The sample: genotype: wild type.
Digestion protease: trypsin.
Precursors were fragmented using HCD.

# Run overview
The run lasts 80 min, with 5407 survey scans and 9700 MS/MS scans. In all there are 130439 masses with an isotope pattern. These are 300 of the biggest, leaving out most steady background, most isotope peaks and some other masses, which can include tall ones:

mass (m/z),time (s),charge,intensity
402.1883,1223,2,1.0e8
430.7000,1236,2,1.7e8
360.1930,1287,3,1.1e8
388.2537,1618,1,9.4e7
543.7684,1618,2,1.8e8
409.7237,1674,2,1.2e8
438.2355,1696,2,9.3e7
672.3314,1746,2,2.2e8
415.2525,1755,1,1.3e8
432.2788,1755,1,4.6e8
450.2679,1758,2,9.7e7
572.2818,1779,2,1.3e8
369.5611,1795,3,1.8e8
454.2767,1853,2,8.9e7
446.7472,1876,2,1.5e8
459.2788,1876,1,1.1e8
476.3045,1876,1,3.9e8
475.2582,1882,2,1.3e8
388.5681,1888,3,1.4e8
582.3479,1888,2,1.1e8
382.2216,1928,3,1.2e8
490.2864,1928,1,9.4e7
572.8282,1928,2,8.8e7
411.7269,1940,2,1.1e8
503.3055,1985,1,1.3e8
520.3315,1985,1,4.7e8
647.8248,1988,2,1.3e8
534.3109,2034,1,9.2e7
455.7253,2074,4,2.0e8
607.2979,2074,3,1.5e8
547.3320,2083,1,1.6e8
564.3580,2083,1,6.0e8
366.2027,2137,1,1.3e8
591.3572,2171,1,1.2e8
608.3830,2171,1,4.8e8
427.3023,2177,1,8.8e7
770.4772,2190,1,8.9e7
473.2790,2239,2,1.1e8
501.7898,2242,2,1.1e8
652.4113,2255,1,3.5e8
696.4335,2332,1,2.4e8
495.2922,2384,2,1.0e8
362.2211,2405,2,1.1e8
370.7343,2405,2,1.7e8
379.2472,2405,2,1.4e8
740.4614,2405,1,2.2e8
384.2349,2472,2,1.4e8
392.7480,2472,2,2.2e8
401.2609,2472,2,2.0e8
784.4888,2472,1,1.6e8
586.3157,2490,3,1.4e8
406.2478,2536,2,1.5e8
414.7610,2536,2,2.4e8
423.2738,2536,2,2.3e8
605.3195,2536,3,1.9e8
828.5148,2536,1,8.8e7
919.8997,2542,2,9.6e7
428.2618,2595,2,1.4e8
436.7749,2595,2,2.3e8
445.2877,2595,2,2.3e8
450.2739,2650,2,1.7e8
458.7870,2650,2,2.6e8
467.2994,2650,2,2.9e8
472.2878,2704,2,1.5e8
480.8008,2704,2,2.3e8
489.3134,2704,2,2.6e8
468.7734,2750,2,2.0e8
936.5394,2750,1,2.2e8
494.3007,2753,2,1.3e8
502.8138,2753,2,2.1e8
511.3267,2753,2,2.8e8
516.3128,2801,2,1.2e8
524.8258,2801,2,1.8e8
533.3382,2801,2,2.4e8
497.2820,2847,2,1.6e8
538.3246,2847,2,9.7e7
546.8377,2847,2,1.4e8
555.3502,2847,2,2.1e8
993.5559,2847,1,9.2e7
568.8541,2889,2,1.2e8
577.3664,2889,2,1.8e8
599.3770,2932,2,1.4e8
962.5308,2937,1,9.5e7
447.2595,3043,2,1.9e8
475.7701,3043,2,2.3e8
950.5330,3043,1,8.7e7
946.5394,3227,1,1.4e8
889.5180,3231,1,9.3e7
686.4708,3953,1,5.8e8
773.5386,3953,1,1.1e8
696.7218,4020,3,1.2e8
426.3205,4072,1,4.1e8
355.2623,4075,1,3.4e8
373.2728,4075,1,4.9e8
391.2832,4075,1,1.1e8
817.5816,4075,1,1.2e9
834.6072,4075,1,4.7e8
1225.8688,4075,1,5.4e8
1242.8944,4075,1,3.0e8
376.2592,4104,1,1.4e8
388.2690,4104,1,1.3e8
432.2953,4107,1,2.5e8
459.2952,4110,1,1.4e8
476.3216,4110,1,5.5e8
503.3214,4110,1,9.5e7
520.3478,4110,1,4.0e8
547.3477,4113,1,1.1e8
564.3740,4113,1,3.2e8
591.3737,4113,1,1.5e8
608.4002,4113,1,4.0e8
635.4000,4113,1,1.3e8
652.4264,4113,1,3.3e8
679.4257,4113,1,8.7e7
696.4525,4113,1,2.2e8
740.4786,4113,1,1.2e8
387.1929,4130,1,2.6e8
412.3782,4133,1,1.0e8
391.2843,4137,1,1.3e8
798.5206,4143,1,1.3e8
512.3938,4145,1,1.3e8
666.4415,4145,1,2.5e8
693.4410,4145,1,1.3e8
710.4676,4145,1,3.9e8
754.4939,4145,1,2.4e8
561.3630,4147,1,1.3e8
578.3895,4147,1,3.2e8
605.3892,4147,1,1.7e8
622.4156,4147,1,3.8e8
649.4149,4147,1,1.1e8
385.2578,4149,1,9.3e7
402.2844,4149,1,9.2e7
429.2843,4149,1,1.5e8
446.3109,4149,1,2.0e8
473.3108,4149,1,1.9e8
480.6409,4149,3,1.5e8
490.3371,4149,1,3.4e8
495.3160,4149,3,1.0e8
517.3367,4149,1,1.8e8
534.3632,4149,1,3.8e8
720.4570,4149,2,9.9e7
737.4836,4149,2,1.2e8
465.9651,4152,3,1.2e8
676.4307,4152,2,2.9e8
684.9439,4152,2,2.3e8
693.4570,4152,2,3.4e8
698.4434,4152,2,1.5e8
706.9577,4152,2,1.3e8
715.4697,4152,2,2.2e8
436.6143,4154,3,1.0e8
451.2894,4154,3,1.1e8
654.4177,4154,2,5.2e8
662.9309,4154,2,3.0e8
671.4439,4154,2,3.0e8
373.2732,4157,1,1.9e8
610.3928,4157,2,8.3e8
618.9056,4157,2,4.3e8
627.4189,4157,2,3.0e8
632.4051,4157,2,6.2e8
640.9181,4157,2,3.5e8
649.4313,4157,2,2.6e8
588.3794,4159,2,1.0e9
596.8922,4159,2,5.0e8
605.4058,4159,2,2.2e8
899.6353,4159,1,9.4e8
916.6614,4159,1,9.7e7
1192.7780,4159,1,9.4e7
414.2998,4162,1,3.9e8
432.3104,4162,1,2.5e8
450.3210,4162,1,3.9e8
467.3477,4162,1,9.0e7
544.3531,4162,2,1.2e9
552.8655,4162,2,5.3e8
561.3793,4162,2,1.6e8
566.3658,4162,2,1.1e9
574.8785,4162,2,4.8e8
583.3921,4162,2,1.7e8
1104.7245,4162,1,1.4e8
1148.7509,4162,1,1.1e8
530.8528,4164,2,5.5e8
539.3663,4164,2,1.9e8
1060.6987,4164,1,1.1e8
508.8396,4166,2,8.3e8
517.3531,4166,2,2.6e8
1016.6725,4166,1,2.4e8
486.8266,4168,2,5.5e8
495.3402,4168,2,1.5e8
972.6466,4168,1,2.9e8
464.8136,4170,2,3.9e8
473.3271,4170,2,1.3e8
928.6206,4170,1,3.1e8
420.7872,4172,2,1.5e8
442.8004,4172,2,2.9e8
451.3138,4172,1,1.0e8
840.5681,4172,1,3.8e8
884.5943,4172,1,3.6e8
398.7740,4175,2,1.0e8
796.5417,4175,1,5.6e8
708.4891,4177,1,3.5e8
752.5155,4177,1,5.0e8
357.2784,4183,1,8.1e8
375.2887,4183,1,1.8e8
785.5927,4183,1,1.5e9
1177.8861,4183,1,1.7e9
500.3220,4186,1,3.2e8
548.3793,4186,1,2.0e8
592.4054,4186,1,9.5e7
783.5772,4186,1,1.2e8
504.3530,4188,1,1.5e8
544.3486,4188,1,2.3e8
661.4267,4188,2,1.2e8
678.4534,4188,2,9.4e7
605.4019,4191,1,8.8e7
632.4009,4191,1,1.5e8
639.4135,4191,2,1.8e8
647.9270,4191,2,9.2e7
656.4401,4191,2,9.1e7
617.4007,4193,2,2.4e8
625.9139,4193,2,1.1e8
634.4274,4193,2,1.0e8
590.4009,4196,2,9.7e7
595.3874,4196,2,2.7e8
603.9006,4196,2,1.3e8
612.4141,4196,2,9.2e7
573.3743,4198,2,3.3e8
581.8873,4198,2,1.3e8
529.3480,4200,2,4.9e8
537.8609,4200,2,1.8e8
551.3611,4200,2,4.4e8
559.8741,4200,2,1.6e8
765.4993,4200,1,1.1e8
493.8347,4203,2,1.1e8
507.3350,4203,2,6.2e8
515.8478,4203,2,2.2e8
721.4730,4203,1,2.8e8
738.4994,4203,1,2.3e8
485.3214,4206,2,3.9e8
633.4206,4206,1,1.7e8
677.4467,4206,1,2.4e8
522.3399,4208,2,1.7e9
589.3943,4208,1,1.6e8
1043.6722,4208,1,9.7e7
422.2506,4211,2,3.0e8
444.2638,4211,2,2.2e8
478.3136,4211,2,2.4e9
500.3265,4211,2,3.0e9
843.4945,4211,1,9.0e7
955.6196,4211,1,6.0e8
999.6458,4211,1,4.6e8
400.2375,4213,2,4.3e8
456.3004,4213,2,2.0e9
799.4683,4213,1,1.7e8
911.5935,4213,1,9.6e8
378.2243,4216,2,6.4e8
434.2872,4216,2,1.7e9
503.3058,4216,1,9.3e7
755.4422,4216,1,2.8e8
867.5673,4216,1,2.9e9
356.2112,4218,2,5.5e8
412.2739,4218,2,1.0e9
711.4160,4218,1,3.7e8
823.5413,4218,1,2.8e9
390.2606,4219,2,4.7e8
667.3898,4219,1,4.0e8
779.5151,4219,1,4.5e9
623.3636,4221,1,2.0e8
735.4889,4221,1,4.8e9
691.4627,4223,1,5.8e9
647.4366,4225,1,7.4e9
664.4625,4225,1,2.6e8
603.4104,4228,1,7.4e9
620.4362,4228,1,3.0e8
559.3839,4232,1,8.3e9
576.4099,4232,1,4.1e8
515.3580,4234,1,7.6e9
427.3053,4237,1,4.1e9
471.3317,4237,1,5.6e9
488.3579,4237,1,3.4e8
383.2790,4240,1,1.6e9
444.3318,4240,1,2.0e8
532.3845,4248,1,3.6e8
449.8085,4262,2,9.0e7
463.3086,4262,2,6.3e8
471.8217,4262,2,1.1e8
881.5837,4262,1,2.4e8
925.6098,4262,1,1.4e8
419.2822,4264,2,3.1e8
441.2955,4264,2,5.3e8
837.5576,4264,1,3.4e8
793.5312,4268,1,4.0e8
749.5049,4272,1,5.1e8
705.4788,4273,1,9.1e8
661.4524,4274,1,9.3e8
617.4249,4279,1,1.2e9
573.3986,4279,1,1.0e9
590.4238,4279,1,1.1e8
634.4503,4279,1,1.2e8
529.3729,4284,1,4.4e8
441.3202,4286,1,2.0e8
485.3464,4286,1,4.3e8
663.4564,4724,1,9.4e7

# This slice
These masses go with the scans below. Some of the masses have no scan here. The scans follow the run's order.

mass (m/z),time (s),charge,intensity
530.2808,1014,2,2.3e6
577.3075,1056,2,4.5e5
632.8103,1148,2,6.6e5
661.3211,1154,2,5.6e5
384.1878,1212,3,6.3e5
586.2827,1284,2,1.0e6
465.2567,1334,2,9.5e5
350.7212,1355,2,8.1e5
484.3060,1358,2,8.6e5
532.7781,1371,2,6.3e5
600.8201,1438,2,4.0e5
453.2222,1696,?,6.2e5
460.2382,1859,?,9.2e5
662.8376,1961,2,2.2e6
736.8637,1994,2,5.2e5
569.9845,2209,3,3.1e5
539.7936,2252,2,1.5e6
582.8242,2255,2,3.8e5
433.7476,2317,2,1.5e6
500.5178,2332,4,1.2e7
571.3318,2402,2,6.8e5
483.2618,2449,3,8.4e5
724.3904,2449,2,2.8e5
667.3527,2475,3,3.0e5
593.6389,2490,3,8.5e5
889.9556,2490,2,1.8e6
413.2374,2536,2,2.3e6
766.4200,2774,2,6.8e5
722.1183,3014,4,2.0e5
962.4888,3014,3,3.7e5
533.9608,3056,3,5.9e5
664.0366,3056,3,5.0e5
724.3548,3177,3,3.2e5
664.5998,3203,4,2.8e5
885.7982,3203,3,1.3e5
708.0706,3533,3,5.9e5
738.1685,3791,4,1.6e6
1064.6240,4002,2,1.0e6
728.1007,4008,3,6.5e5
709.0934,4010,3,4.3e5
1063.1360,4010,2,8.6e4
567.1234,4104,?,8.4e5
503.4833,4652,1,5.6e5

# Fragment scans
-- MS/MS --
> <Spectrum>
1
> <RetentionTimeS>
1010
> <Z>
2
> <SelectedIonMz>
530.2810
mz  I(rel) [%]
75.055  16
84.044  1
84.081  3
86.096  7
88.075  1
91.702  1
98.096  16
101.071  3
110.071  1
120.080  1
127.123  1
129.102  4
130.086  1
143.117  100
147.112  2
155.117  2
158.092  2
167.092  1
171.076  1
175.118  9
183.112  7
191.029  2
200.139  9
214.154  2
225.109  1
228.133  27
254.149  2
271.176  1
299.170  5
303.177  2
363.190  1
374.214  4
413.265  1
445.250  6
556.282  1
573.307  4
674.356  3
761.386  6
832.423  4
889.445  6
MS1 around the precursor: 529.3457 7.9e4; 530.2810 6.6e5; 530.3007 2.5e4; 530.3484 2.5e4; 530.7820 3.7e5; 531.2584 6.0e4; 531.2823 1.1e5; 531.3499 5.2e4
Candidate sequences:
1. [Carbamidomethyl]-IGASTQAAQR, probability 85%
Marked peaks: imm(Q-NH3) = 84.044; imm(L/I) = 86.096; imm(Q) = 101.071; a1+ = 143.117; y1-NH3+ = 158.092; y1+ = 175.118; a2+ = 200.139; b2+ = 228.133; a3+ = 271.176; b3+ = 299.170; y2+ = 303.177; y3+ = 374.214; y4+ = 445.250; y5-NH3+ = 556.282; y5+ = 573.307; y6+ = 674.356; y7+ = 761.386; y8+ = 832.423; y9+ = 889.445

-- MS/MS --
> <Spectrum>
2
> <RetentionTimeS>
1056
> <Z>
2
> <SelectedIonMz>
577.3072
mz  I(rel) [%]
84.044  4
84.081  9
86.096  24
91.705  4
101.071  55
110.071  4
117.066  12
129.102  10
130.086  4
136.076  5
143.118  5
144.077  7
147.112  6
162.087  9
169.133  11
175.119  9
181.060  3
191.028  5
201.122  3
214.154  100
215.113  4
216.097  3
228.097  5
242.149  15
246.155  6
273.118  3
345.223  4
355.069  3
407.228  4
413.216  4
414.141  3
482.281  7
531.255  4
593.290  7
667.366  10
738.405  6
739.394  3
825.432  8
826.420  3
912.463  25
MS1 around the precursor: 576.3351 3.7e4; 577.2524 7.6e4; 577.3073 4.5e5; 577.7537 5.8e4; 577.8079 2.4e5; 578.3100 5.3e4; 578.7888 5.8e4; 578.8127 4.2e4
Candidate sequences:
1. [Carbamidomethyl]-ALSSAGQHVAR, probability 70%
Marked peaks: imm(Q-NH3) = 84.044; imm(L/I) = 86.096; a1+ = 101.071; imm(H) = 110.071; y1+ = 175.119; LS internal = 201.122; a2+ = 214.154; SAG internal = 216.097; b2+ = 242.149; y2+ = 246.155; y3+ = 345.223; y8++ = 413.216; y4+ = 482.281; y6+ = 667.366; y7+ = 738.405; y8+ = 825.432; y9+ = 912.463

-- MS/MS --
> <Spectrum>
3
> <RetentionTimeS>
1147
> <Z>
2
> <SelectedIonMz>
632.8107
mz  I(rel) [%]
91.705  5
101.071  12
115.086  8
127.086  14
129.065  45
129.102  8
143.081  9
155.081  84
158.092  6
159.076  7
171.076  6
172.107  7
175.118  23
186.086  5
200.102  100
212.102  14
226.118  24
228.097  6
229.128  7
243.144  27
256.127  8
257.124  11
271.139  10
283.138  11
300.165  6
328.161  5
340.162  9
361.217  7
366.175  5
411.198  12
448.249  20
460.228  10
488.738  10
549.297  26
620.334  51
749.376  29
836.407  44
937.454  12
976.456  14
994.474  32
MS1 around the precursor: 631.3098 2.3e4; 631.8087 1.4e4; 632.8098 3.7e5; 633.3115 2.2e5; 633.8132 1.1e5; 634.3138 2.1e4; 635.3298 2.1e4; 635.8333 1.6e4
Candidate sequences:
1. AGAAGTSEATSSVR, probability 99%
Marked peaks: a2+ = 101.071; AA-CO internal = 115.086; b2+ = 129.065; AA internal = 143.081; y1-NH3+ = 158.092; GT internal = 159.076; a3+ = 172.107; y1+ = 175.118; b3+ = 200.102; a4+ = 243.144; GAAG internal = 257.124; b4+ = 271.139; a5+ = 300.165; b5+ = 328.161; y3+ = 361.217; b6-H2O+ = 411.198; y4+ = 448.249; y9-H2O++ = 460.228; y10-H2O++ = 488.738; y5+ = 549.297; y6+ = 620.334; y7+ = 749.376; y8+ = 836.407; y9+ = 937.454; y10-H2O+ = 976.456; y10+ = 994.474

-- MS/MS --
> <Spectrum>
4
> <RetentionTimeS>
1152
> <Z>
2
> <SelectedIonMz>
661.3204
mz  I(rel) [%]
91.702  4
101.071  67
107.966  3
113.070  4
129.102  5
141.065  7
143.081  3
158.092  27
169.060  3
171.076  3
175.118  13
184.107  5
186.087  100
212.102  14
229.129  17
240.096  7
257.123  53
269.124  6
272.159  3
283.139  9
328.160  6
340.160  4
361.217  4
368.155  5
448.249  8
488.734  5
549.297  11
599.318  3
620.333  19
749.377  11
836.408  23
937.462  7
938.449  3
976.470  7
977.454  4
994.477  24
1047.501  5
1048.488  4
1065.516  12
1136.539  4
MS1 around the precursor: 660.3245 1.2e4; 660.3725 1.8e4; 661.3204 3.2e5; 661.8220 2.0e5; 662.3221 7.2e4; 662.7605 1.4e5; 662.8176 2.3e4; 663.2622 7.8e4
Compared with scan 3, this peptide measures about 57.02 Da heavier. The peaks in common include scan 3's y3+, y4+, y5+, y6+, y7+, y8+, y9+ and y10+. Shifted by that mass: scan 3's b2+ to 186.087, b3+ to 257.123, b4+ to 328.160.
Candidate sequences:
1. [Carbamidomethyl]-AGAAGTSEATSSVR, probability 70%
Marked peaks: a1+ = 101.071; AA internal = 143.081; a2+ = 158.092; y1+ = 175.118; b2+ = 186.087; a3+ = 229.129; b3+ = 257.123; b4+ = 328.160; y3+ = 361.217; y4+ = 448.249; y10-H2O++ = 488.734; y5+ = 549.297; y6+ = 620.333; y7+ = 749.377; y8+ = 836.408; y9+ = 937.462; y10-H2O+ = 976.470; y10-NH3+ = 977.454; y10+ = 994.477; y11-H2O+ = 1047.501; y11-NH3+ = 1048.488; y11+ = 1065.516; y12+ = 1136.539

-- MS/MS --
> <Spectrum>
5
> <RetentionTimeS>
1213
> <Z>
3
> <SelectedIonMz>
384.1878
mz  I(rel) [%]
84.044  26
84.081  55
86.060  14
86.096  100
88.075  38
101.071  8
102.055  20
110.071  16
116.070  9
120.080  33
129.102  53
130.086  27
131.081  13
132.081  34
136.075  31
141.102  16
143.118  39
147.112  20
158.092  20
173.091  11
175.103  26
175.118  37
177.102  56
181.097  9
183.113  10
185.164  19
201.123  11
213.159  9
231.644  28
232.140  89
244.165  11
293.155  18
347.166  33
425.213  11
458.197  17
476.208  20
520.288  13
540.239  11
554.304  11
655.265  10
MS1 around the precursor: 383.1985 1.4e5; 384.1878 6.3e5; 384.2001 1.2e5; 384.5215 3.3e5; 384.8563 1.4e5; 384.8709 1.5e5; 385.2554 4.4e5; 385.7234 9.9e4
Candidate sequences:
1. [Carbamidomethyl]-FKENVEDGR, probability 70%
Marked peaks: imm(E-H2O) = 84.044; imm(K-NH3) = 84.081; imm(E) = 102.055; imm(F) = 120.080; y1-NH3+ = 158.092; y1+ = 175.118; a1+ = 177.102; y2+ = 232.140; y3+ = 347.166; y4-H2O+ = 458.197; y4+ = 476.208

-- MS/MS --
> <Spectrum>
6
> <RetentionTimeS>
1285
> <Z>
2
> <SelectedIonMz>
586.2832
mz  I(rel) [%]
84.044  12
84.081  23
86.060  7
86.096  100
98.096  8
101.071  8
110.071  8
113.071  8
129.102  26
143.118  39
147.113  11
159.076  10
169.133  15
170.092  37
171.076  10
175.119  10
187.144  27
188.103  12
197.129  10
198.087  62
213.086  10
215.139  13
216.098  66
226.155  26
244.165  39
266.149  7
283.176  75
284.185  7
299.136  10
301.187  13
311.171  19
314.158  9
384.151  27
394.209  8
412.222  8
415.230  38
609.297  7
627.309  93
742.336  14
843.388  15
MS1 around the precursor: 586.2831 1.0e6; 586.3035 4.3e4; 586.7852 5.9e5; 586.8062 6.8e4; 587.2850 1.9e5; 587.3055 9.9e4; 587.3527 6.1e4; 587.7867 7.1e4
Candidate sequences:
1. GGTLTDPDGNPK, probability 99%
Marked peaks: imm(K-NH3) = 84.081; imm(L/I) = 86.096; y1-H2O+ = 129.102; y1+ = 147.113; GT internal = 159.076; TL-CO internal = 187.144; a3+ = 188.103; TL-H2O internal = 197.129; b3-H2O+ = 198.087; DP internal = 213.086; TL internal = 215.139; b3+ = 216.098; y2-H2O+ = 226.155; y2+ = 244.165; b4-H2O+ = 311.171; y6++ = 314.158; PDGN internal = 384.151; b5-H2O+ = 412.222; y4+ = 415.230; y6-H2O+ = 609.297; y6+ = 627.309; y7+ = 742.336; y8+ = 843.388

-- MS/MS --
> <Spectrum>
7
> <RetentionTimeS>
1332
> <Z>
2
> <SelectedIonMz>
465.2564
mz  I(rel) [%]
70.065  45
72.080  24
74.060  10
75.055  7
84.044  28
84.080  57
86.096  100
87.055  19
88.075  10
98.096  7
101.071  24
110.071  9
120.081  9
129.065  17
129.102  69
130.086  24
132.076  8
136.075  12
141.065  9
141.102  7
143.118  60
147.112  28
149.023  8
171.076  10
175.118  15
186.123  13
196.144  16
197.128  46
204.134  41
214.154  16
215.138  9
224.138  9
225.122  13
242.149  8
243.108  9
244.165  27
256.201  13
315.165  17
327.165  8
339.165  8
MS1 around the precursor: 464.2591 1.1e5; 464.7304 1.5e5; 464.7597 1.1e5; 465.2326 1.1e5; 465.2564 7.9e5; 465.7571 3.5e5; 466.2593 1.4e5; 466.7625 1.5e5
Candidate sequences:
1. QLNQLEGK, probability 40%
Marked peaks: imm(E-H2O) = 84.044; imm(K-NH3) = 84.080; imm(L/I) = 86.096; imm(N) = 87.055; a1+ = 101.071; y1-H2O+ = 129.102; y1-NH3+ = 130.086; y1+ = 147.112; y2-H2O+ = 186.123; y2+ = 204.134; a2+ = 214.154; b2-H2O+ = 224.138; b2-NH3+ = 225.122; b2+ = 242.149; y3-H2O+ = 315.165; b3-NH3+ = 339.165

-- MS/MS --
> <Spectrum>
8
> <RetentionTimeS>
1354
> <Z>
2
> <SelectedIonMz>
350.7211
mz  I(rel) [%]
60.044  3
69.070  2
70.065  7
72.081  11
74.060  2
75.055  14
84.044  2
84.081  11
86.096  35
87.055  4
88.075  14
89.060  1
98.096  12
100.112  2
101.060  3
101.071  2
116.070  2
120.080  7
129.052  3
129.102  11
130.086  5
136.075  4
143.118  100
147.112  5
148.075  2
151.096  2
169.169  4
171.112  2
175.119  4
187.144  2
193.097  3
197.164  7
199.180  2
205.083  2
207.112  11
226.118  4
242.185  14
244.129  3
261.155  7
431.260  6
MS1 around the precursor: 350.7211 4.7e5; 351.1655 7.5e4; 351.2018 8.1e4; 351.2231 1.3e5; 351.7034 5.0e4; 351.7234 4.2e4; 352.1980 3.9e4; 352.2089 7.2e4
Candidate sequences:
1. VGLGLGGK, probability 50%
Marked peaks: imm(V) = 72.081; imm(K-NH3) = 84.081; imm(L/I) = 86.096; a2+ = 129.102; y1-NH3+ = 130.086; y1+ = 147.112; a3+ = 242.185; y3-NH3+ = 244.129; y3+ = 261.155; y5+ = 431.260

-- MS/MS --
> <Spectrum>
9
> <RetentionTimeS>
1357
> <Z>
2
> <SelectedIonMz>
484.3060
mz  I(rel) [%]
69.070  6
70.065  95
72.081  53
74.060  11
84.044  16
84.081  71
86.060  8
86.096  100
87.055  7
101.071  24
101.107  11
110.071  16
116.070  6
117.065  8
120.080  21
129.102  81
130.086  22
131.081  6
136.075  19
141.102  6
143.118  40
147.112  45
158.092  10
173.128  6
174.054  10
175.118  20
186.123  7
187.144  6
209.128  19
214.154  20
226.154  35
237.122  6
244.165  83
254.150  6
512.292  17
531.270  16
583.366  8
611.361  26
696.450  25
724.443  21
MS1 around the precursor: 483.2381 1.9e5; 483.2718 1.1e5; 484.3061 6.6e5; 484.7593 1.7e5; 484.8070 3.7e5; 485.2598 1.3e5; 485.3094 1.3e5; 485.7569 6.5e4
Candidate sequences:
1. [Carbamidomethyl]-RVQAVIPK, probability 60%
Marked peaks: imm(P) = 70.065; imm(V) = 72.081; imm(Q-NH3) = 84.044; imm(K-NH3) = 84.081; imm(L/I) = 86.096; imm(Q) = 101.071; imm(K) = 101.107; y1-H2O+ = 129.102; y1-NH3+ = 130.086; y1+ = 147.112; y2-H2O+ = 226.154; y2+ = 244.165; b4+ = 512.292; a5+ = 583.366; b5+ = 611.361; a6+ = 696.450; b6+ = 724.443

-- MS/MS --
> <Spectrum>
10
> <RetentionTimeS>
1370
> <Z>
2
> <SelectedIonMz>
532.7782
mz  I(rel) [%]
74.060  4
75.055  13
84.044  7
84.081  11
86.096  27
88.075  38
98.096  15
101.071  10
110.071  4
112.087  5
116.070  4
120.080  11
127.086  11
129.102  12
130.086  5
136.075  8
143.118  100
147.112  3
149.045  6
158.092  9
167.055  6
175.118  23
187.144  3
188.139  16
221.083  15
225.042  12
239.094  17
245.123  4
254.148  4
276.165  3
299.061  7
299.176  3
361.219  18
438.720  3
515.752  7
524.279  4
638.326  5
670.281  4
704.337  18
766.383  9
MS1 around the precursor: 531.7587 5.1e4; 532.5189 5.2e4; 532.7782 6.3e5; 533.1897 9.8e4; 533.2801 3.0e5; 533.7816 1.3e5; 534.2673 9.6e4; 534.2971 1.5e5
Candidate sequences: unknown

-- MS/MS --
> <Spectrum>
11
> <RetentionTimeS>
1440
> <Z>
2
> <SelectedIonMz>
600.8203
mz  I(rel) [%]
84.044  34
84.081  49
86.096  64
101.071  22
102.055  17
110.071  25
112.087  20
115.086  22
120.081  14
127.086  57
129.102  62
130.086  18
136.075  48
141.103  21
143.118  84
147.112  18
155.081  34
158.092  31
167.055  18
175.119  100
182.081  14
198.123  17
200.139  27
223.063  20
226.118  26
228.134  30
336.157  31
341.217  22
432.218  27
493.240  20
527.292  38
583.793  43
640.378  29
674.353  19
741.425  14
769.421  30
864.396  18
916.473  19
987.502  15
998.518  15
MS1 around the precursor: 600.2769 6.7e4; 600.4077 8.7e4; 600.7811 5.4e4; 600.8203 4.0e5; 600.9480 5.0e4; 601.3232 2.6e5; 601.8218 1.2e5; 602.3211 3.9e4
Candidate sequences:
1. [Carbamidomethyl]-RALELEQER, probability 80%
Marked peaks: imm(E-H2O) = 84.044; imm(L/I) = 86.096; imm(Q) = 101.071; imm(E) = 102.055; imm(R-NH3) = 112.087; y1-NH3+ = 158.092; y1+ = 175.119; y3+ = 432.218; b4+ = 527.292; b5+ = 640.378; y5+ = 674.353; a6+ = 741.425; b6+ = 769.421; y7+ = 916.473; y8+ = 987.502

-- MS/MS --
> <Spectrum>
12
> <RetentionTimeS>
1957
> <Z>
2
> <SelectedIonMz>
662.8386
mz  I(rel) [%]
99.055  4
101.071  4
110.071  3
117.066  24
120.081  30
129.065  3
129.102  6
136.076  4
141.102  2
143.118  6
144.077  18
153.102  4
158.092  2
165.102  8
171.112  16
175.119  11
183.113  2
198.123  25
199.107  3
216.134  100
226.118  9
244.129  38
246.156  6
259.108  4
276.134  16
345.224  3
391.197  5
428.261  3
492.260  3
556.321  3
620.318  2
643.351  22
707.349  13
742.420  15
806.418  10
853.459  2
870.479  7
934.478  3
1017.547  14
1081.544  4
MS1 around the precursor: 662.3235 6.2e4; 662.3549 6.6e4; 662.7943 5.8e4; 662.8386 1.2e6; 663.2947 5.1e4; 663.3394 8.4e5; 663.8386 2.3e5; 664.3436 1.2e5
Candidate sequences:
1. [Carbamidomethyl]-SVFQVSQM[Oxidation]VAR, probability 70%
Marked peaks: imm(Q) = 101.071; a1+ = 117.066; imm(F) = 120.081; VA-CO internal = 143.118; y1-NH3+ = 158.092; VA internal = 171.112; y1+ = 175.119; a2+ = 216.134; b2-H2O+ = 226.118; b2+ = 244.129; y2+ = 246.156; FQ internal = 276.134; y3+ = 345.224; b3+ = 391.197; y4-CH4SO+ = 428.261; y4+ = 492.260; y5-CH4SO+ = 556.321; y5+ = 620.318; y6-CH4SO+ = 643.351; y6+ = 707.349; y7-CH4SO+ = 742.420; y7+ = 806.418; y8-CH4SO+ = 870.479; y8+ = 934.478; y9-CH4SO+ = 1017.547; y9+ = 1081.544

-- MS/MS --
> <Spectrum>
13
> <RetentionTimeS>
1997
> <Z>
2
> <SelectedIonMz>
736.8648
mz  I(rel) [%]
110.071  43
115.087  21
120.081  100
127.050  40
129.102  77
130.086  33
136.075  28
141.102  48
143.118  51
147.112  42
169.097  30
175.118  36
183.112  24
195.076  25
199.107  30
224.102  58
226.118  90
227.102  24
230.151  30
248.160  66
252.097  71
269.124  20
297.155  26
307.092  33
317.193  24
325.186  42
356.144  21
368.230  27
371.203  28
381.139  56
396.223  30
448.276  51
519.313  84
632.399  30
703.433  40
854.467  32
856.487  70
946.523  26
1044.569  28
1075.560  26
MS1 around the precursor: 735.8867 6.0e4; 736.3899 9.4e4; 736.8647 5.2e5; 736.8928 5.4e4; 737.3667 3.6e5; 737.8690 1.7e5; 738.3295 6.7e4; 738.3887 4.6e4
Candidate sequences:
1. [Carbamidomethyl]-NPEENEAIASITK, probability 60%
Marked peaks: y1-H2O+ = 129.102; y1-NH3+ = 130.086; y1+ = 147.112; y2-H2O+ = 230.151; y2+ = 248.160; b2-NH3+ = 252.097; b2+ = 269.124; PEE internal = 356.144; b3-NH3+ = 381.139; y4+ = 448.276; y5+ = 519.313; y6+ = 632.399; y7+ = 703.433; y9+ = 946.523; y10+ = 1075.560

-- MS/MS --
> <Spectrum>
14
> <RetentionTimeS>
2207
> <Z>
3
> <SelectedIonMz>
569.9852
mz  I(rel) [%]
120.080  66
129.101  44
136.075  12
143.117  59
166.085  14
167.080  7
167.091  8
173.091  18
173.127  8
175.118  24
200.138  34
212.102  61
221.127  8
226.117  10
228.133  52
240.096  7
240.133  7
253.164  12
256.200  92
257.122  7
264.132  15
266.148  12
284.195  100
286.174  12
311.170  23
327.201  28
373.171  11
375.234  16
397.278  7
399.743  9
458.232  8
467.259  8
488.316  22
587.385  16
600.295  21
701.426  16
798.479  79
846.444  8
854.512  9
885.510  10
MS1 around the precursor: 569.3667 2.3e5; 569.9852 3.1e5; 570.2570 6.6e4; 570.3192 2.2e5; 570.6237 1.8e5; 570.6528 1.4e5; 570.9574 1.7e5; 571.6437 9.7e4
Candidate sequences:
1. [Carbamidomethyl]-VAVSADPNVPNVIVTR, probability 70%
Marked peaks: a1+ = 129.101; y1+ = 175.118; a2+ = 200.138; b2+ = 228.133; PNV internal = 311.170; b3+ = 327.201; VSAD internal = 373.171; y3+ = 375.234; y7++ = 399.743; b5-H2O+ = 467.259; y4+ = 488.316; y5+ = 587.385; b6+ = 600.295; y6+ = 701.426; y7+ = 798.479

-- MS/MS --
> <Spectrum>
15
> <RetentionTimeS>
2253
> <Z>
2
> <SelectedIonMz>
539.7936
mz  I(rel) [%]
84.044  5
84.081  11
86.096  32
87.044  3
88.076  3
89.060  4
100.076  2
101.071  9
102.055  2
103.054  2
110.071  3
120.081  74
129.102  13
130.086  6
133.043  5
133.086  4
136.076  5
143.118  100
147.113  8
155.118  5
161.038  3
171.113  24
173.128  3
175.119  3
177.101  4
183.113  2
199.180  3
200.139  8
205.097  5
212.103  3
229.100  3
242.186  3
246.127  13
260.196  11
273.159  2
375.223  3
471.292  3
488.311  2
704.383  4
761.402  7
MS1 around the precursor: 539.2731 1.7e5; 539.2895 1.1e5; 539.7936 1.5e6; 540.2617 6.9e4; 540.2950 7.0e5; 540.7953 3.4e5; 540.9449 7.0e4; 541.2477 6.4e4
Candidate sequences:
1. AVFGSEIDLK, probability 99%
Marked peaks: imm(E-H2O) = 84.044; imm(K-NH3) = 84.081; imm(L/I) = 86.096; imm(E) = 102.055; imm(F) = 120.081; y1-H2O+ = 129.102; y1-NH3+ = 130.086; a2+ = 143.118; y1+ = 147.113; b2+ = 171.113; FG-CO internal = 177.101; FG internal = 205.097; y2-H2O+ = 242.186; y2+ = 260.196; y3+ = 375.223; y4+ = 488.311; y6+ = 704.383; y7+ = 761.402

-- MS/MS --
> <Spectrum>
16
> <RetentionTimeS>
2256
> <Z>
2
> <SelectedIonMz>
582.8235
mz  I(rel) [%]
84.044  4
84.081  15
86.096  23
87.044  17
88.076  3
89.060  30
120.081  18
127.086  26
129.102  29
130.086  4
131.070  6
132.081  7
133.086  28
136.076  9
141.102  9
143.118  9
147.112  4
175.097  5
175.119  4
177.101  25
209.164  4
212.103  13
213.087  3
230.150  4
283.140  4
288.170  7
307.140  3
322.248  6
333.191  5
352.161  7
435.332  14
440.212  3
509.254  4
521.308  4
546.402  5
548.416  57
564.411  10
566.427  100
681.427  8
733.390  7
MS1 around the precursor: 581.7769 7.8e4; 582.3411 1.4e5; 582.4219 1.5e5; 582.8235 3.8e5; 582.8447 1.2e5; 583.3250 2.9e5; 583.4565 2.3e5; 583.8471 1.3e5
Candidate sequences:
1. [Carbamidomethyl]-FKVPDVQFK, probability 35%
Marked peaks: imm(Q-NH3) = 84.044; imm(K-NH3) = 84.081; imm(F) = 120.081; y1-H2O+ = 129.102; y1-NH3+ = 130.086; y1+ = 147.112; a1+ = 177.101; b2+ = 333.191; y4+ = 521.308; y6+ = 733.390

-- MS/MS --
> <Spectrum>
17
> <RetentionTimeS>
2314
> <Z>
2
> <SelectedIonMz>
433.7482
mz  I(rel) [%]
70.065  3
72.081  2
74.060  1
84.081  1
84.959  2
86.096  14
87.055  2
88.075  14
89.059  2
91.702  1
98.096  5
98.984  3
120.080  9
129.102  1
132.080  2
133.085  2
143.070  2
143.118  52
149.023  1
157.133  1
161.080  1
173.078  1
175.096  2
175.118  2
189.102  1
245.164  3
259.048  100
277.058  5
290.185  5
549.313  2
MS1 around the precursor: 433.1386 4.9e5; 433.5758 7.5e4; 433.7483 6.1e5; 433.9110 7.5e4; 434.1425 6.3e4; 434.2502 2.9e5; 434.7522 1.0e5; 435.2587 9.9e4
Candidate sequences: unidentified

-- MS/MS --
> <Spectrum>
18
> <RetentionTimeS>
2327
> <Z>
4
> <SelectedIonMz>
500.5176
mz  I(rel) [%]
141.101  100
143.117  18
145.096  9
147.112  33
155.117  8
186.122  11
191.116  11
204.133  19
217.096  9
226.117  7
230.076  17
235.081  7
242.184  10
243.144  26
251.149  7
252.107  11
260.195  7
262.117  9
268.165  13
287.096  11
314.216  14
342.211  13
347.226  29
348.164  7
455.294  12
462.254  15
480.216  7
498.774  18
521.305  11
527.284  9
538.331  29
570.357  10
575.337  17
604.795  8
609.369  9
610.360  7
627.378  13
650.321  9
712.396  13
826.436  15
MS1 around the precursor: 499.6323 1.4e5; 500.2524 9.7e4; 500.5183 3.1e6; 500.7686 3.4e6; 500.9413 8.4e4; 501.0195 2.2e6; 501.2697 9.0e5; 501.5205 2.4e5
Candidate sequences:
1. K[Glutaryl]VITAFNDGLNHLDSLK, probability 80%
Marked peaks: y1+ = 147.112; y2-H2O+ = 242.184; y2+ = 260.195; NDG internal = 287.096; y3+ = 347.226; y4+ = 462.254; NHLD internal = 480.216; y9++ = 498.774; y5+ = 575.337; y11-NH3++ = 604.795; y6+ = 712.396; y7+ = 826.436

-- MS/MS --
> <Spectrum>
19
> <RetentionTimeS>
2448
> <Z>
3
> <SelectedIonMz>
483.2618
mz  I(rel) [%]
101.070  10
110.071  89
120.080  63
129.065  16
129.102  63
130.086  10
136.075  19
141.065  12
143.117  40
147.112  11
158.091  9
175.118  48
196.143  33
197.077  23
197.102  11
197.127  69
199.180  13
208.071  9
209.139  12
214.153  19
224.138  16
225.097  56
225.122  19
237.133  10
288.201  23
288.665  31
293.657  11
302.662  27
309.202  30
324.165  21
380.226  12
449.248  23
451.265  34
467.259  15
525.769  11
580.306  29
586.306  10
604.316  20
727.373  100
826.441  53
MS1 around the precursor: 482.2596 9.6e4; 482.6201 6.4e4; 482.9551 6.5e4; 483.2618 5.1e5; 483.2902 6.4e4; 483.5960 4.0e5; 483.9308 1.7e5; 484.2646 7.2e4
Candidate sequences:
1. QLGVSHVFEYIR, probability 99%
Marked peaks: a1+ = 101.070; imm(H) = 110.071; imm(F) = 120.080; imm(Y) = 136.075; y1-NH3+ = 158.091; y1+ = 175.118; SH-CO internal = 197.102; HV-CO internal = 209.139; a2+ = 214.153; b2-H2O+ = 224.138; SH internal = 225.097; b2-NH3+ = 225.122; HV internal = 237.133; y2+ = 288.201; b6-H2O++ = 302.662; VSH internal = 324.165; b4-H2O+ = 380.226; y3+ = 451.265; b5-H2O+ = 467.259; y8++ = 525.769; y4+ = 580.306; b6-H2O+ = 604.316; y5+ = 727.373; y6+ = 826.441

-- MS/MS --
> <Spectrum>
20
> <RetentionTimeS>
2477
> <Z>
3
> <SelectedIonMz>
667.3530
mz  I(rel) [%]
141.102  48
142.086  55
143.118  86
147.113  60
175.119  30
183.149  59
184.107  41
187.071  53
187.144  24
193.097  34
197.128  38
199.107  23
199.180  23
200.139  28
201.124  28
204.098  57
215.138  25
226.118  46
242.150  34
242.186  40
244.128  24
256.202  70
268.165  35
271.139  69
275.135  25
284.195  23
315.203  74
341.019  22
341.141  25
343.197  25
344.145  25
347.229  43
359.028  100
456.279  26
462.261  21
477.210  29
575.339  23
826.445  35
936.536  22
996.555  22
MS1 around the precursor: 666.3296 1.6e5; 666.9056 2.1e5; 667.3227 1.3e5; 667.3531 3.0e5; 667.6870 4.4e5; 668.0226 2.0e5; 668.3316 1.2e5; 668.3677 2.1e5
Candidate sequences:
1. [Carbamidomethyl]-KVITAFNDDLNHLDSLK, probability 35%
Marked peaks: y1+ = 147.113; y2-H2O+ = 242.186; b2-NH3+ = 268.165; y3+ = 347.229; y5+ = 575.339; y7+ = 826.445

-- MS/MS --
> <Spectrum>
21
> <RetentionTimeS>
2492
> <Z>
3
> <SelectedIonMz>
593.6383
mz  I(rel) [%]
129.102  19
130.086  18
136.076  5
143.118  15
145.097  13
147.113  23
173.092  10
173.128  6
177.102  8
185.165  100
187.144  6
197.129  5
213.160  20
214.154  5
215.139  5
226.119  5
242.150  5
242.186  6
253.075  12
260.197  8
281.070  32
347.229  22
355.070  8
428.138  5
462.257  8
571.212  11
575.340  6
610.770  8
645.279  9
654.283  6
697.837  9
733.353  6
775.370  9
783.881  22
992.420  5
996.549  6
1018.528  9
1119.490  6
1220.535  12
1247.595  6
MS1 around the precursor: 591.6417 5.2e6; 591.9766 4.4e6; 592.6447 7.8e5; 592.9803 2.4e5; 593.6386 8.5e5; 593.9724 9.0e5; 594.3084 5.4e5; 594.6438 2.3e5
Candidate sequences:
1. VITAFNDGLNHLDSLK with a sodium ion in place of a proton (+21.982 Da) (unlocalised), probability 90%
Marked peaks: y1-H2O+ = 129.102; y1-NH3+ = 130.086; TA-CO internal = 145.097; y1+ = 147.113; TA internal = 173.092; a2+ = 185.165; IT-CO internal = 187.144; IT-H2O internal = 197.129; b2+ = 213.160; IT internal = 215.139; y2-H2O+ = 242.186; y2+ = 260.197; y3+ = 347.229; y4+ = 462.257; y5+ = 575.340; y12++ = 697.837; y13++ = 733.353; y14-NH3++ = 775.370; y14++ = 783.881; y9+ = 996.549; y11+ = 1247.595

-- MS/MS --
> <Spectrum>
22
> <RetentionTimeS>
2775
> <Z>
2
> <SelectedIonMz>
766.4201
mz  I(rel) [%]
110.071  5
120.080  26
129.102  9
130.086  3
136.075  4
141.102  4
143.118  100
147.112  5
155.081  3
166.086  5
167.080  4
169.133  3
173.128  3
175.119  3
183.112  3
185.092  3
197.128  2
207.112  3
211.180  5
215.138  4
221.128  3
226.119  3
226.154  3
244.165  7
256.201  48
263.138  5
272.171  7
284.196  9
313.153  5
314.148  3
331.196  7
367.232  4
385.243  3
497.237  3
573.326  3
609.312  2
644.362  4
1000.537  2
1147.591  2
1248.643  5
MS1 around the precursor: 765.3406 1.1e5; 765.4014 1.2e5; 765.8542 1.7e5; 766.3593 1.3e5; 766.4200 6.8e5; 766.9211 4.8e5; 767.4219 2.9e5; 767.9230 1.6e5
Candidate sequences:
1. [Carbamidomethyl]-ILTFDQLALESPK, probability 70%
Marked peaks: imm(F) = 120.080; y1-H2O+ = 129.102; y1-NH3+ = 130.086; a1+ = 143.118; y1+ = 147.112; SP-H2O internal = 167.080; SP internal = 185.092; LT-H2O internal = 197.128; LT internal = 215.138; y2-H2O+ = 226.154; y2+ = 244.165; a2+ = 256.201; b2+ = 284.196; y3+ = 331.196; b3-H2O+ = 367.232; b3+ = 385.243; y5+ = 573.326; y6+ = 644.362; y9+ = 1000.537; y10+ = 1147.591; y11+ = 1248.643

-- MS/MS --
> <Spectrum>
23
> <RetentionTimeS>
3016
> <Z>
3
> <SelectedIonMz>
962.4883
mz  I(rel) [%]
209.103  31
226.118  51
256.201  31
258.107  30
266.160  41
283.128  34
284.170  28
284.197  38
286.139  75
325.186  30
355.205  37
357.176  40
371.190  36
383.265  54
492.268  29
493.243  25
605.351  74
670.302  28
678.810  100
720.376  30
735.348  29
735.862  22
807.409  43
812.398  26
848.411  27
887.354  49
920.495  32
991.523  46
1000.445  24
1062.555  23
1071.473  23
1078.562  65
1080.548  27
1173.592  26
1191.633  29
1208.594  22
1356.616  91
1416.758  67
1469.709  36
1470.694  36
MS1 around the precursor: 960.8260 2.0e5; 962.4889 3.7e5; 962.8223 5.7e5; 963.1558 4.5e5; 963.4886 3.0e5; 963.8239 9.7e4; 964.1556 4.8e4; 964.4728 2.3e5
Candidate sequences:
1. VADALANAAGHLDDLPGALSALSDLHAHK plus a sodium ion in place of a proton (+21.982 Da), site not determined, probability 90%
Marked peaks: HA internal = 209.103; PGA internal = 226.118; ADA internal = 258.107; y2-H2O+ = 266.160; y2+ = 284.170; b3+ = 286.139; y3+ = 355.205; b4+ = 357.176; ADAL internal = 371.190; y4+ = 492.268; y5+ = 605.351; b14-NH3++ = 670.302; b14++ = 678.810; y6+ = 720.376; b15++ = 735.348; y7+ = 807.409; b17++ = 812.398; y8+ = 920.495; y9+ = 991.523; y10+ = 1078.562; y21++ = 1080.548; y11+ = 1191.633; y24++ = 1208.594; b14+ = 1356.616; y14+ = 1416.758; b15+ = 1469.709

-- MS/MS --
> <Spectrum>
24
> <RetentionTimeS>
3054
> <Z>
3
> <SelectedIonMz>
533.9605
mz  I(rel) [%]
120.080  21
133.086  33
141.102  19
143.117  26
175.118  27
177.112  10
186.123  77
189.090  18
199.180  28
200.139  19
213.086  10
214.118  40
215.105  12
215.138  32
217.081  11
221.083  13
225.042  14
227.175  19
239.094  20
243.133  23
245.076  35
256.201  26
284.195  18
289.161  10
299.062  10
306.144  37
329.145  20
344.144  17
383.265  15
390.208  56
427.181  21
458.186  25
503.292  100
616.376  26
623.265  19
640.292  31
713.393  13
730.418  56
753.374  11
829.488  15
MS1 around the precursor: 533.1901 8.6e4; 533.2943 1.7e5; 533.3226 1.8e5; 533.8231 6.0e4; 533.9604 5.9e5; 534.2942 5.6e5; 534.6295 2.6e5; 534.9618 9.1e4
Candidate sequences:
1. [Carbamidomethyl]-GVDEVTIVNILTNR, probability 70%
Marked peaks: y1+ = 175.118; a2+ = 186.123; IL-CO internal = 199.180; b2+ = 214.118; TI internal = 215.138; DE-CO internal = 217.081; IL internal = 227.175; DE internal = 245.076; y2+ = 289.161; b3+ = 329.145; VDE internal = 344.144; y3+ = 390.208; b4+ = 458.186; y4+ = 503.292; y5+ = 616.376; b6-H2O+ = 640.292; y6-NH3+ = 713.393; y6+ = 730.418; b7-H2O+ = 753.374; y7+ = 829.488

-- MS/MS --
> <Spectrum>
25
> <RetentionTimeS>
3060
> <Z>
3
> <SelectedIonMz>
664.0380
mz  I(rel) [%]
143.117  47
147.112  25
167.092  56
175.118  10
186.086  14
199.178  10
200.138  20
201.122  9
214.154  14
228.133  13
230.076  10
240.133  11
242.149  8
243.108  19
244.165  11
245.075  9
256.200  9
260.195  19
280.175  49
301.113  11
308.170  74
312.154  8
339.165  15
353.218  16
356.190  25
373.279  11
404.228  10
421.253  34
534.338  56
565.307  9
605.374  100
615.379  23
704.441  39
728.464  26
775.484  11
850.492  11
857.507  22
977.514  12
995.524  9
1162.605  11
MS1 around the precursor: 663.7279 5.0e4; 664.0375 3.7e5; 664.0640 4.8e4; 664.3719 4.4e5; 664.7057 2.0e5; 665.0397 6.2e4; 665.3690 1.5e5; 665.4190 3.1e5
Candidate sequences:
1. [Carbamidomethyl]-HILLAVANDEELNQLLK, probability 65%
2. H[Carbamidomethyl]ILLAVANDEELNQLLK, probability 10%
Marked peaks (first sequence): y1+ = 147.112; a1+ = 167.092; AN internal = 186.086; LN-CO internal = 200.138; QL-CO internal = 214.154; LN internal = 228.133; ND internal = 230.076; QL internal = 242.149; NQ internal = 243.108; DE internal = 245.075; y2+ = 260.195; a2+ = 280.175; AND internal = 301.113; b2+ = 308.170; LNQ internal = 356.190; y3+ = 373.279; b3+ = 421.253; b4+ = 534.338; b5+ = 605.374; y5+ = 615.379; b6+ = 704.441; y6+ = 728.464; b7+ = 775.484; y7+ = 857.507

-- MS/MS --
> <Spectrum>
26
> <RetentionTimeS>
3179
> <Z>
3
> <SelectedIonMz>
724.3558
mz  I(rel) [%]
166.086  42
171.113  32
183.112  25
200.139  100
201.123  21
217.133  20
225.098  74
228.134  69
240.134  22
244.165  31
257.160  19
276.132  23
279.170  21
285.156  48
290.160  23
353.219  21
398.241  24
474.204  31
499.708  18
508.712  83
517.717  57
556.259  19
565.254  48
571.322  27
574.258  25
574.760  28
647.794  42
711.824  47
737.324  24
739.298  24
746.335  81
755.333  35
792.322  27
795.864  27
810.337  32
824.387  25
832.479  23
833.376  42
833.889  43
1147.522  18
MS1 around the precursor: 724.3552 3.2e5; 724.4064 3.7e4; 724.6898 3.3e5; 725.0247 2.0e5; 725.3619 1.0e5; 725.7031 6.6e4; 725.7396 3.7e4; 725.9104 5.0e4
Candidate sequences:
1. HSLGDNDAHSIFQSVGINIF, probability 99%
Marked peaks: y1+ = 166.086; LG internal = 171.113; SL-H2O internal = 183.112; IN-CO internal = 200.139; SL internal = 201.123; b2+ = 225.098; IN internal = 228.134; FQ internal = 276.132; y2+ = 279.170; GIN internal = 285.156; GINI internal = 398.241; b9++ = 474.204; b10-H2O++ = 508.712; b10++ = 517.717; b11-H2O++ = 565.254; b11++ = 574.258; b11++ iso1 = 574.760; b12++ = 647.794; b13++ = 711.824; b7+ = 739.298; b14-H2O++ = 746.335; b14++ = 755.333; b8-H2O+ = 792.322; b15-H2O++ = 795.864; b8+ = 810.337; b16-H2O++ = 824.387; b16++ = 833.376; b11+ = 1147.522

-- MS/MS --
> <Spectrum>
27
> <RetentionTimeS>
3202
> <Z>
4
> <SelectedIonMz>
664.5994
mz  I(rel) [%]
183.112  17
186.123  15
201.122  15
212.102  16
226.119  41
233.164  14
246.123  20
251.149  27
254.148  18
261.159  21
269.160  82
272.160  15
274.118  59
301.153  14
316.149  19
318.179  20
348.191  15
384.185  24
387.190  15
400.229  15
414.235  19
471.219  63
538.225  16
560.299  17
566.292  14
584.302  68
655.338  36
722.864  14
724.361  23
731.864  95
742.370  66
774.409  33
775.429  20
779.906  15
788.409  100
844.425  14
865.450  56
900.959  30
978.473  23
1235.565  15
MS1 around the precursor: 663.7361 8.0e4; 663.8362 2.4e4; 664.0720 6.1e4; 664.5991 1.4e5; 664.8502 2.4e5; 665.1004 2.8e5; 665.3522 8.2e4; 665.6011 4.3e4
Candidate sequences:
1. KVADALANAAGHLDDLPGALSALSDLH, probability 99%
Marked peaks: LS-H2O internal = 183.112; LS internal = 201.122; PGA internal = 226.119; y2-H2O+ = 251.149; ALS-H2O internal = 254.148; y2+ = 269.160; ALS internal = 272.160; LSD internal = 316.149; y3+ = 384.185; b4+ = 414.235; y4+ = 471.219; b12++ = 560.299; y5-H2O+ = 566.292; y5+ = 584.302; y6+ = 655.338; b15-H2O++ = 722.864; y22+++ = 724.361; b15++ = 731.864; y7+ = 742.370; b16++ = 788.409; b18++ = 865.450; b19++ = 900.959

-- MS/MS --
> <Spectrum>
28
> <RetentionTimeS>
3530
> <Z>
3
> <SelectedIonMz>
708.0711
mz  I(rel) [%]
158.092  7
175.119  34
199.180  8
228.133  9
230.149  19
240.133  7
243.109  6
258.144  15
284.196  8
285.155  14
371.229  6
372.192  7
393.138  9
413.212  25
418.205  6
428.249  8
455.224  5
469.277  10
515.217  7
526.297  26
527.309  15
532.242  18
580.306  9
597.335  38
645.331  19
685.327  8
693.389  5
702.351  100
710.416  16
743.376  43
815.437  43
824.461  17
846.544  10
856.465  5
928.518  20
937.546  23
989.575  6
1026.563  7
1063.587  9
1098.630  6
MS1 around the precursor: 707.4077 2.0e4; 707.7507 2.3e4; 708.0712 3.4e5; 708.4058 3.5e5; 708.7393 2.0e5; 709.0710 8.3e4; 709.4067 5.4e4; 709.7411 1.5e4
Candidate sequences:
1. [Carbamidomethyl]-LNQLAINLSGIILGINQDR, probability 70%
Marked peaks: y1-NH3+ = 158.092; y1+ = 175.119; IN internal = 228.133; LSG-H2O internal = 240.133; NQ internal = 243.109; LSG internal = 258.144; GII internal = 284.196; b2+ = 285.155; LSGI internal = 371.229; b3+ = 413.212; y3+ = 418.205; INLS internal = 428.249; y4-NH3+ = 515.217; b4+ = 526.297; y4+ = 532.242; b5-NH3+ = 580.306; b5+ = 597.335; y5+ = 645.331; y6-NH3+ = 685.327; b6-NH3+ = 693.389; y6+ = 702.351; b6+ = 710.416; y7+ = 815.437; b7+ = 824.461; y8+ = 928.518; b8+ = 937.546; b10-H2O+ = 1063.587; y10+ = 1098.630

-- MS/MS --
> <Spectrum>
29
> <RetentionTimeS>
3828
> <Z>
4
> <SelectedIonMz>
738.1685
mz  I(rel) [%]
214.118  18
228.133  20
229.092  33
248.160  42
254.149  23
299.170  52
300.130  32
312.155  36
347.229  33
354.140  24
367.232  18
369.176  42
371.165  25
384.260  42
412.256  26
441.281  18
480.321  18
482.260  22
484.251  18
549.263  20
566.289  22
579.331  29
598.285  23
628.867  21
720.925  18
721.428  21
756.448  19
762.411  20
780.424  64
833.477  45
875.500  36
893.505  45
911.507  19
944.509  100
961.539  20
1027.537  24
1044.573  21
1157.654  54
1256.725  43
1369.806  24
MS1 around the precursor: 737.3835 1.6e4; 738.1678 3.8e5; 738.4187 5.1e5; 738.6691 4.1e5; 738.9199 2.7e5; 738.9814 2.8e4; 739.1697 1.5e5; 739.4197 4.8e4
Candidate sequences: no peptide assigned

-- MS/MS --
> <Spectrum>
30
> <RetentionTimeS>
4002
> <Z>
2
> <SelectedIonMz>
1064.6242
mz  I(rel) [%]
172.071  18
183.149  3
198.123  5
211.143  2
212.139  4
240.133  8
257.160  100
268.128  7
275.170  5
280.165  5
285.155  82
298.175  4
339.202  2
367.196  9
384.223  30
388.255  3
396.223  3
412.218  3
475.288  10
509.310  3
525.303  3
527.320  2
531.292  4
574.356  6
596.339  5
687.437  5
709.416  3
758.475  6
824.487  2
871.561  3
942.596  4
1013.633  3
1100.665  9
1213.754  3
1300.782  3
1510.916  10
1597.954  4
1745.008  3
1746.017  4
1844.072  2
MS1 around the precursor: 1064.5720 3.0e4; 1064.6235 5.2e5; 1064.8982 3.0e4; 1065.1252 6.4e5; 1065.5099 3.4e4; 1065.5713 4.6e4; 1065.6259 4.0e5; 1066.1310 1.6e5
Candidate sequences:
1. [Carbamidomethyl]-NIVFSPLSISAALALVSLGAK, probability 65%
2. [Carbamidomethyl]-NIVFSPLSISAALAIVSLGAK, probability 20%
Marked peaks (first sequence): b1+ = 172.071; PL-CO internal = 183.149; PL internal = 211.143; a2+ = 257.160; b2-NH3+ = 268.128; y3+ = 275.170; SPL-H2O internal = 280.165; b2+ = 285.155; SPL internal = 298.175; b3-NH3+ = 367.196; b3+ = 384.223; y4+ = 388.255; y5+ = 475.288; b4+ = 531.292; y6+ = 574.356; y7+ = 687.437; y8+ = 758.475; y9+ = 871.561; y10+ = 942.596; y11+ = 1013.633; y12+ = 1100.665; y13+ = 1213.754; y14+ = 1300.782; y16+ = 1510.916; y17+ = 1597.954; y18+ = 1745.008; y18+ iso1 = 1746.017; y19+ = 1844.072

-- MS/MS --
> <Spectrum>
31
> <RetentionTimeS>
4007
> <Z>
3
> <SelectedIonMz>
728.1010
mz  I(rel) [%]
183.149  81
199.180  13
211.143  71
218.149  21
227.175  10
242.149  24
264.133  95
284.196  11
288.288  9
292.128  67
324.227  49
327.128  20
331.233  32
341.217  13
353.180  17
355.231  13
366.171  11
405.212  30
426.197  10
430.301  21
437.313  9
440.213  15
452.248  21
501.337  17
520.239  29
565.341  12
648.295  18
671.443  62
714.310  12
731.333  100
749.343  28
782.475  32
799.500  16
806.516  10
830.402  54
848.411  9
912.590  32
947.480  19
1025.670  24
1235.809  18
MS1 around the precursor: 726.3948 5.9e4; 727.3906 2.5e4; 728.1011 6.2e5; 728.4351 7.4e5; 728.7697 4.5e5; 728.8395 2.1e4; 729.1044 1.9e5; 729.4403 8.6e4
Candidate sequences:
1. [Carbamidomethyl]-AYLDQTVVPILLQGLAVLAK, probability 75%
Marked peaks: PI-CO internal = 183.149; IL-CO internal = 199.180; PI internal = 211.143; y2+ = 218.149; IL internal = 227.175; LQ internal = 242.149; a2+ = 264.133; LAV internal = 284.196; b2+ = 292.128; PIL internal = 324.227; y3+ = 331.233; GLAV internal = 341.217; LLQ internal = 355.231; b3+ = 405.212; y4+ = 430.301; PILL internal = 437.313; y5+ = 501.337; b4+ = 520.239; b5+ = 648.295; y7+ = 671.443; b6-H2O+ = 731.333; b6+ = 749.343; y8-NH3+ = 782.475; y8+ = 799.500; b7-H2O+ = 830.402; b7+ = 848.411; y9+ = 912.590; b8+ = 947.480; y10+ = 1025.670; y12+ = 1235.809

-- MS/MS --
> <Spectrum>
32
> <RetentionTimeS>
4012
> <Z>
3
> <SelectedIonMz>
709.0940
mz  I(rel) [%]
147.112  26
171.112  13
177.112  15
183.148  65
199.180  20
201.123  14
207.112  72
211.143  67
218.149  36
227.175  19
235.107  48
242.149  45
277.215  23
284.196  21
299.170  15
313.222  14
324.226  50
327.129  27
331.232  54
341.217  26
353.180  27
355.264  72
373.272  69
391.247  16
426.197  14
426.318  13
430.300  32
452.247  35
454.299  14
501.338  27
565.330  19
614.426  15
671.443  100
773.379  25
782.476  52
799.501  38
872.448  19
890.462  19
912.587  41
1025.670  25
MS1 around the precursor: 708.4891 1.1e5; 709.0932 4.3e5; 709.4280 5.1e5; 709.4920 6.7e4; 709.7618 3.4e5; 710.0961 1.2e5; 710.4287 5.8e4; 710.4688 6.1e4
Candidate sequences:
1. AYLDQTVVPILLQGLAVLAK, probability 99%
Marked peaks: y1+ = 147.112; GL internal = 171.112; PI-CO internal = 183.148; IL-CO internal = 199.180; y2-NH3+ = 201.123; a2+ = 207.112; PI internal = 211.143; y2+ = 218.149; IL internal = 227.175; b2+ = 235.107; LQ internal = 242.149; LAV internal = 284.196; LQG internal = 299.170; y3-H2O+ = 313.222; PIL internal = 324.226; y3+ = 331.232; GLAV internal = 341.217; y4+ = 430.300; y5+ = 501.338; y6+ = 614.426; y7+ = 671.443; b7-H2O+ = 773.379; y8-NH3+ = 782.476; y8+ = 799.501; b8-H2O+ = 872.448; b8+ = 890.462; y9+ = 912.587; y10+ = 1025.670

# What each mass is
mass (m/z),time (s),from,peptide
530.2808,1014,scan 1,[Carbamidomethyl]-IGASTQAAQR
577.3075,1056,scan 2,[Carbamidomethyl]-ALSSAGQHVAR (uncertain)
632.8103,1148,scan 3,AGAAGTSEATSSVR
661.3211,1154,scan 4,[Carbamidomethyl]-AGAAGTSEATSSVR (uncertain)
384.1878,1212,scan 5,[Carbamidomethyl]-FKENVEDGR (uncertain)
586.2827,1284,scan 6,GGTLTDPDGNPK
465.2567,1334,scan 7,QLNQLEGK (only a guess)
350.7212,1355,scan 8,VGLGLGGK (only a guess)
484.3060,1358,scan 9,[Carbamidomethyl]-RVQAVIPK (uncertain)
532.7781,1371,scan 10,unknown
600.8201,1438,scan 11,[Carbamidomethyl]-RALELEQER (uncertain)
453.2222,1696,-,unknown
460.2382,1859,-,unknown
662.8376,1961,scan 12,[Carbamidomethyl]-SVFQVSQM[Oxidation]VAR (uncertain)
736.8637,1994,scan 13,[Carbamidomethyl]-NPEENEAIASITK (uncertain)
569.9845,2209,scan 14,[Carbamidomethyl]-VAVSADPNVPNVIVTR (uncertain)
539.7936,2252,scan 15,AVFGSEIDLK
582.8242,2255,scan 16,[Carbamidomethyl]-FKVPDVQFK (only a guess)
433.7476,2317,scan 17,unknown
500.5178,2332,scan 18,K[Glutaryl]VITAFNDGLNHLDSLK (uncertain)
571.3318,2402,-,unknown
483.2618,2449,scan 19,QLGVSHVFEYIR
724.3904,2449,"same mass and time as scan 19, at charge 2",QLGVSHVFEYIR
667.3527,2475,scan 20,[Carbamidomethyl]-KVITAFNDDLNHLDSLK (only a guess)
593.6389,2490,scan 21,VITAFNDGLNHLDSLK with a sodium ion in place of a proton (+21.982 Da); the site is not settled
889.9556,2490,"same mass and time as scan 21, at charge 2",VITAFNDGLNHLDSLK with a sodium ion in place of a proton (+21.982 Da) (unlocalised)
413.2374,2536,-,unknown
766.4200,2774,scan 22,[Carbamidomethyl]-ILTFDQLALESPK (uncertain)
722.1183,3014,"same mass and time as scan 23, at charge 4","VADALANAAGHLDDLPGALSALSDLHAHK plus a sodium ion in place of a proton (+21.982 Da), site not determined"
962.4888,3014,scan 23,"VADALANAAGHLDDLPGALSALSDLHAHK and a sodium ion in place of a proton (+21.982 Da), position not fixed by the fragments"
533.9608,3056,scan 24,[Carbamidomethyl]-GVDEVTIVNILTNR (uncertain)
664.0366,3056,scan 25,[Carbamidomethyl]-HILLAVANDEELNQLLK (uncertain)
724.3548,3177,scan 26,HSLGDNDAHSIFQSVGINIF
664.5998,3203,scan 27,KVADALANAAGHLDDLPGALSALSDLH
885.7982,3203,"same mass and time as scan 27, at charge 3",KVADALANAAGHLDDLPGALSALSDLH
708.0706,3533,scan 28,[Carbamidomethyl]-LNQLAINLSGIILGINQDR (uncertain)
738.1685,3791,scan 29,unknown
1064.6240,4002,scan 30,[Carbamidomethyl]-NIVFSPLSISAALALVSLGAK (I or L uncertain)
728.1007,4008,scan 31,[Carbamidomethyl]-AYLDQTVVPILLQGLAVLAK (uncertain)
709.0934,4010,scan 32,AYLDQTVVPILLQGLAVLAK
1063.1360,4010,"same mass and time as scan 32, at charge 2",AYLDQTVVPILLQGLAVLAK
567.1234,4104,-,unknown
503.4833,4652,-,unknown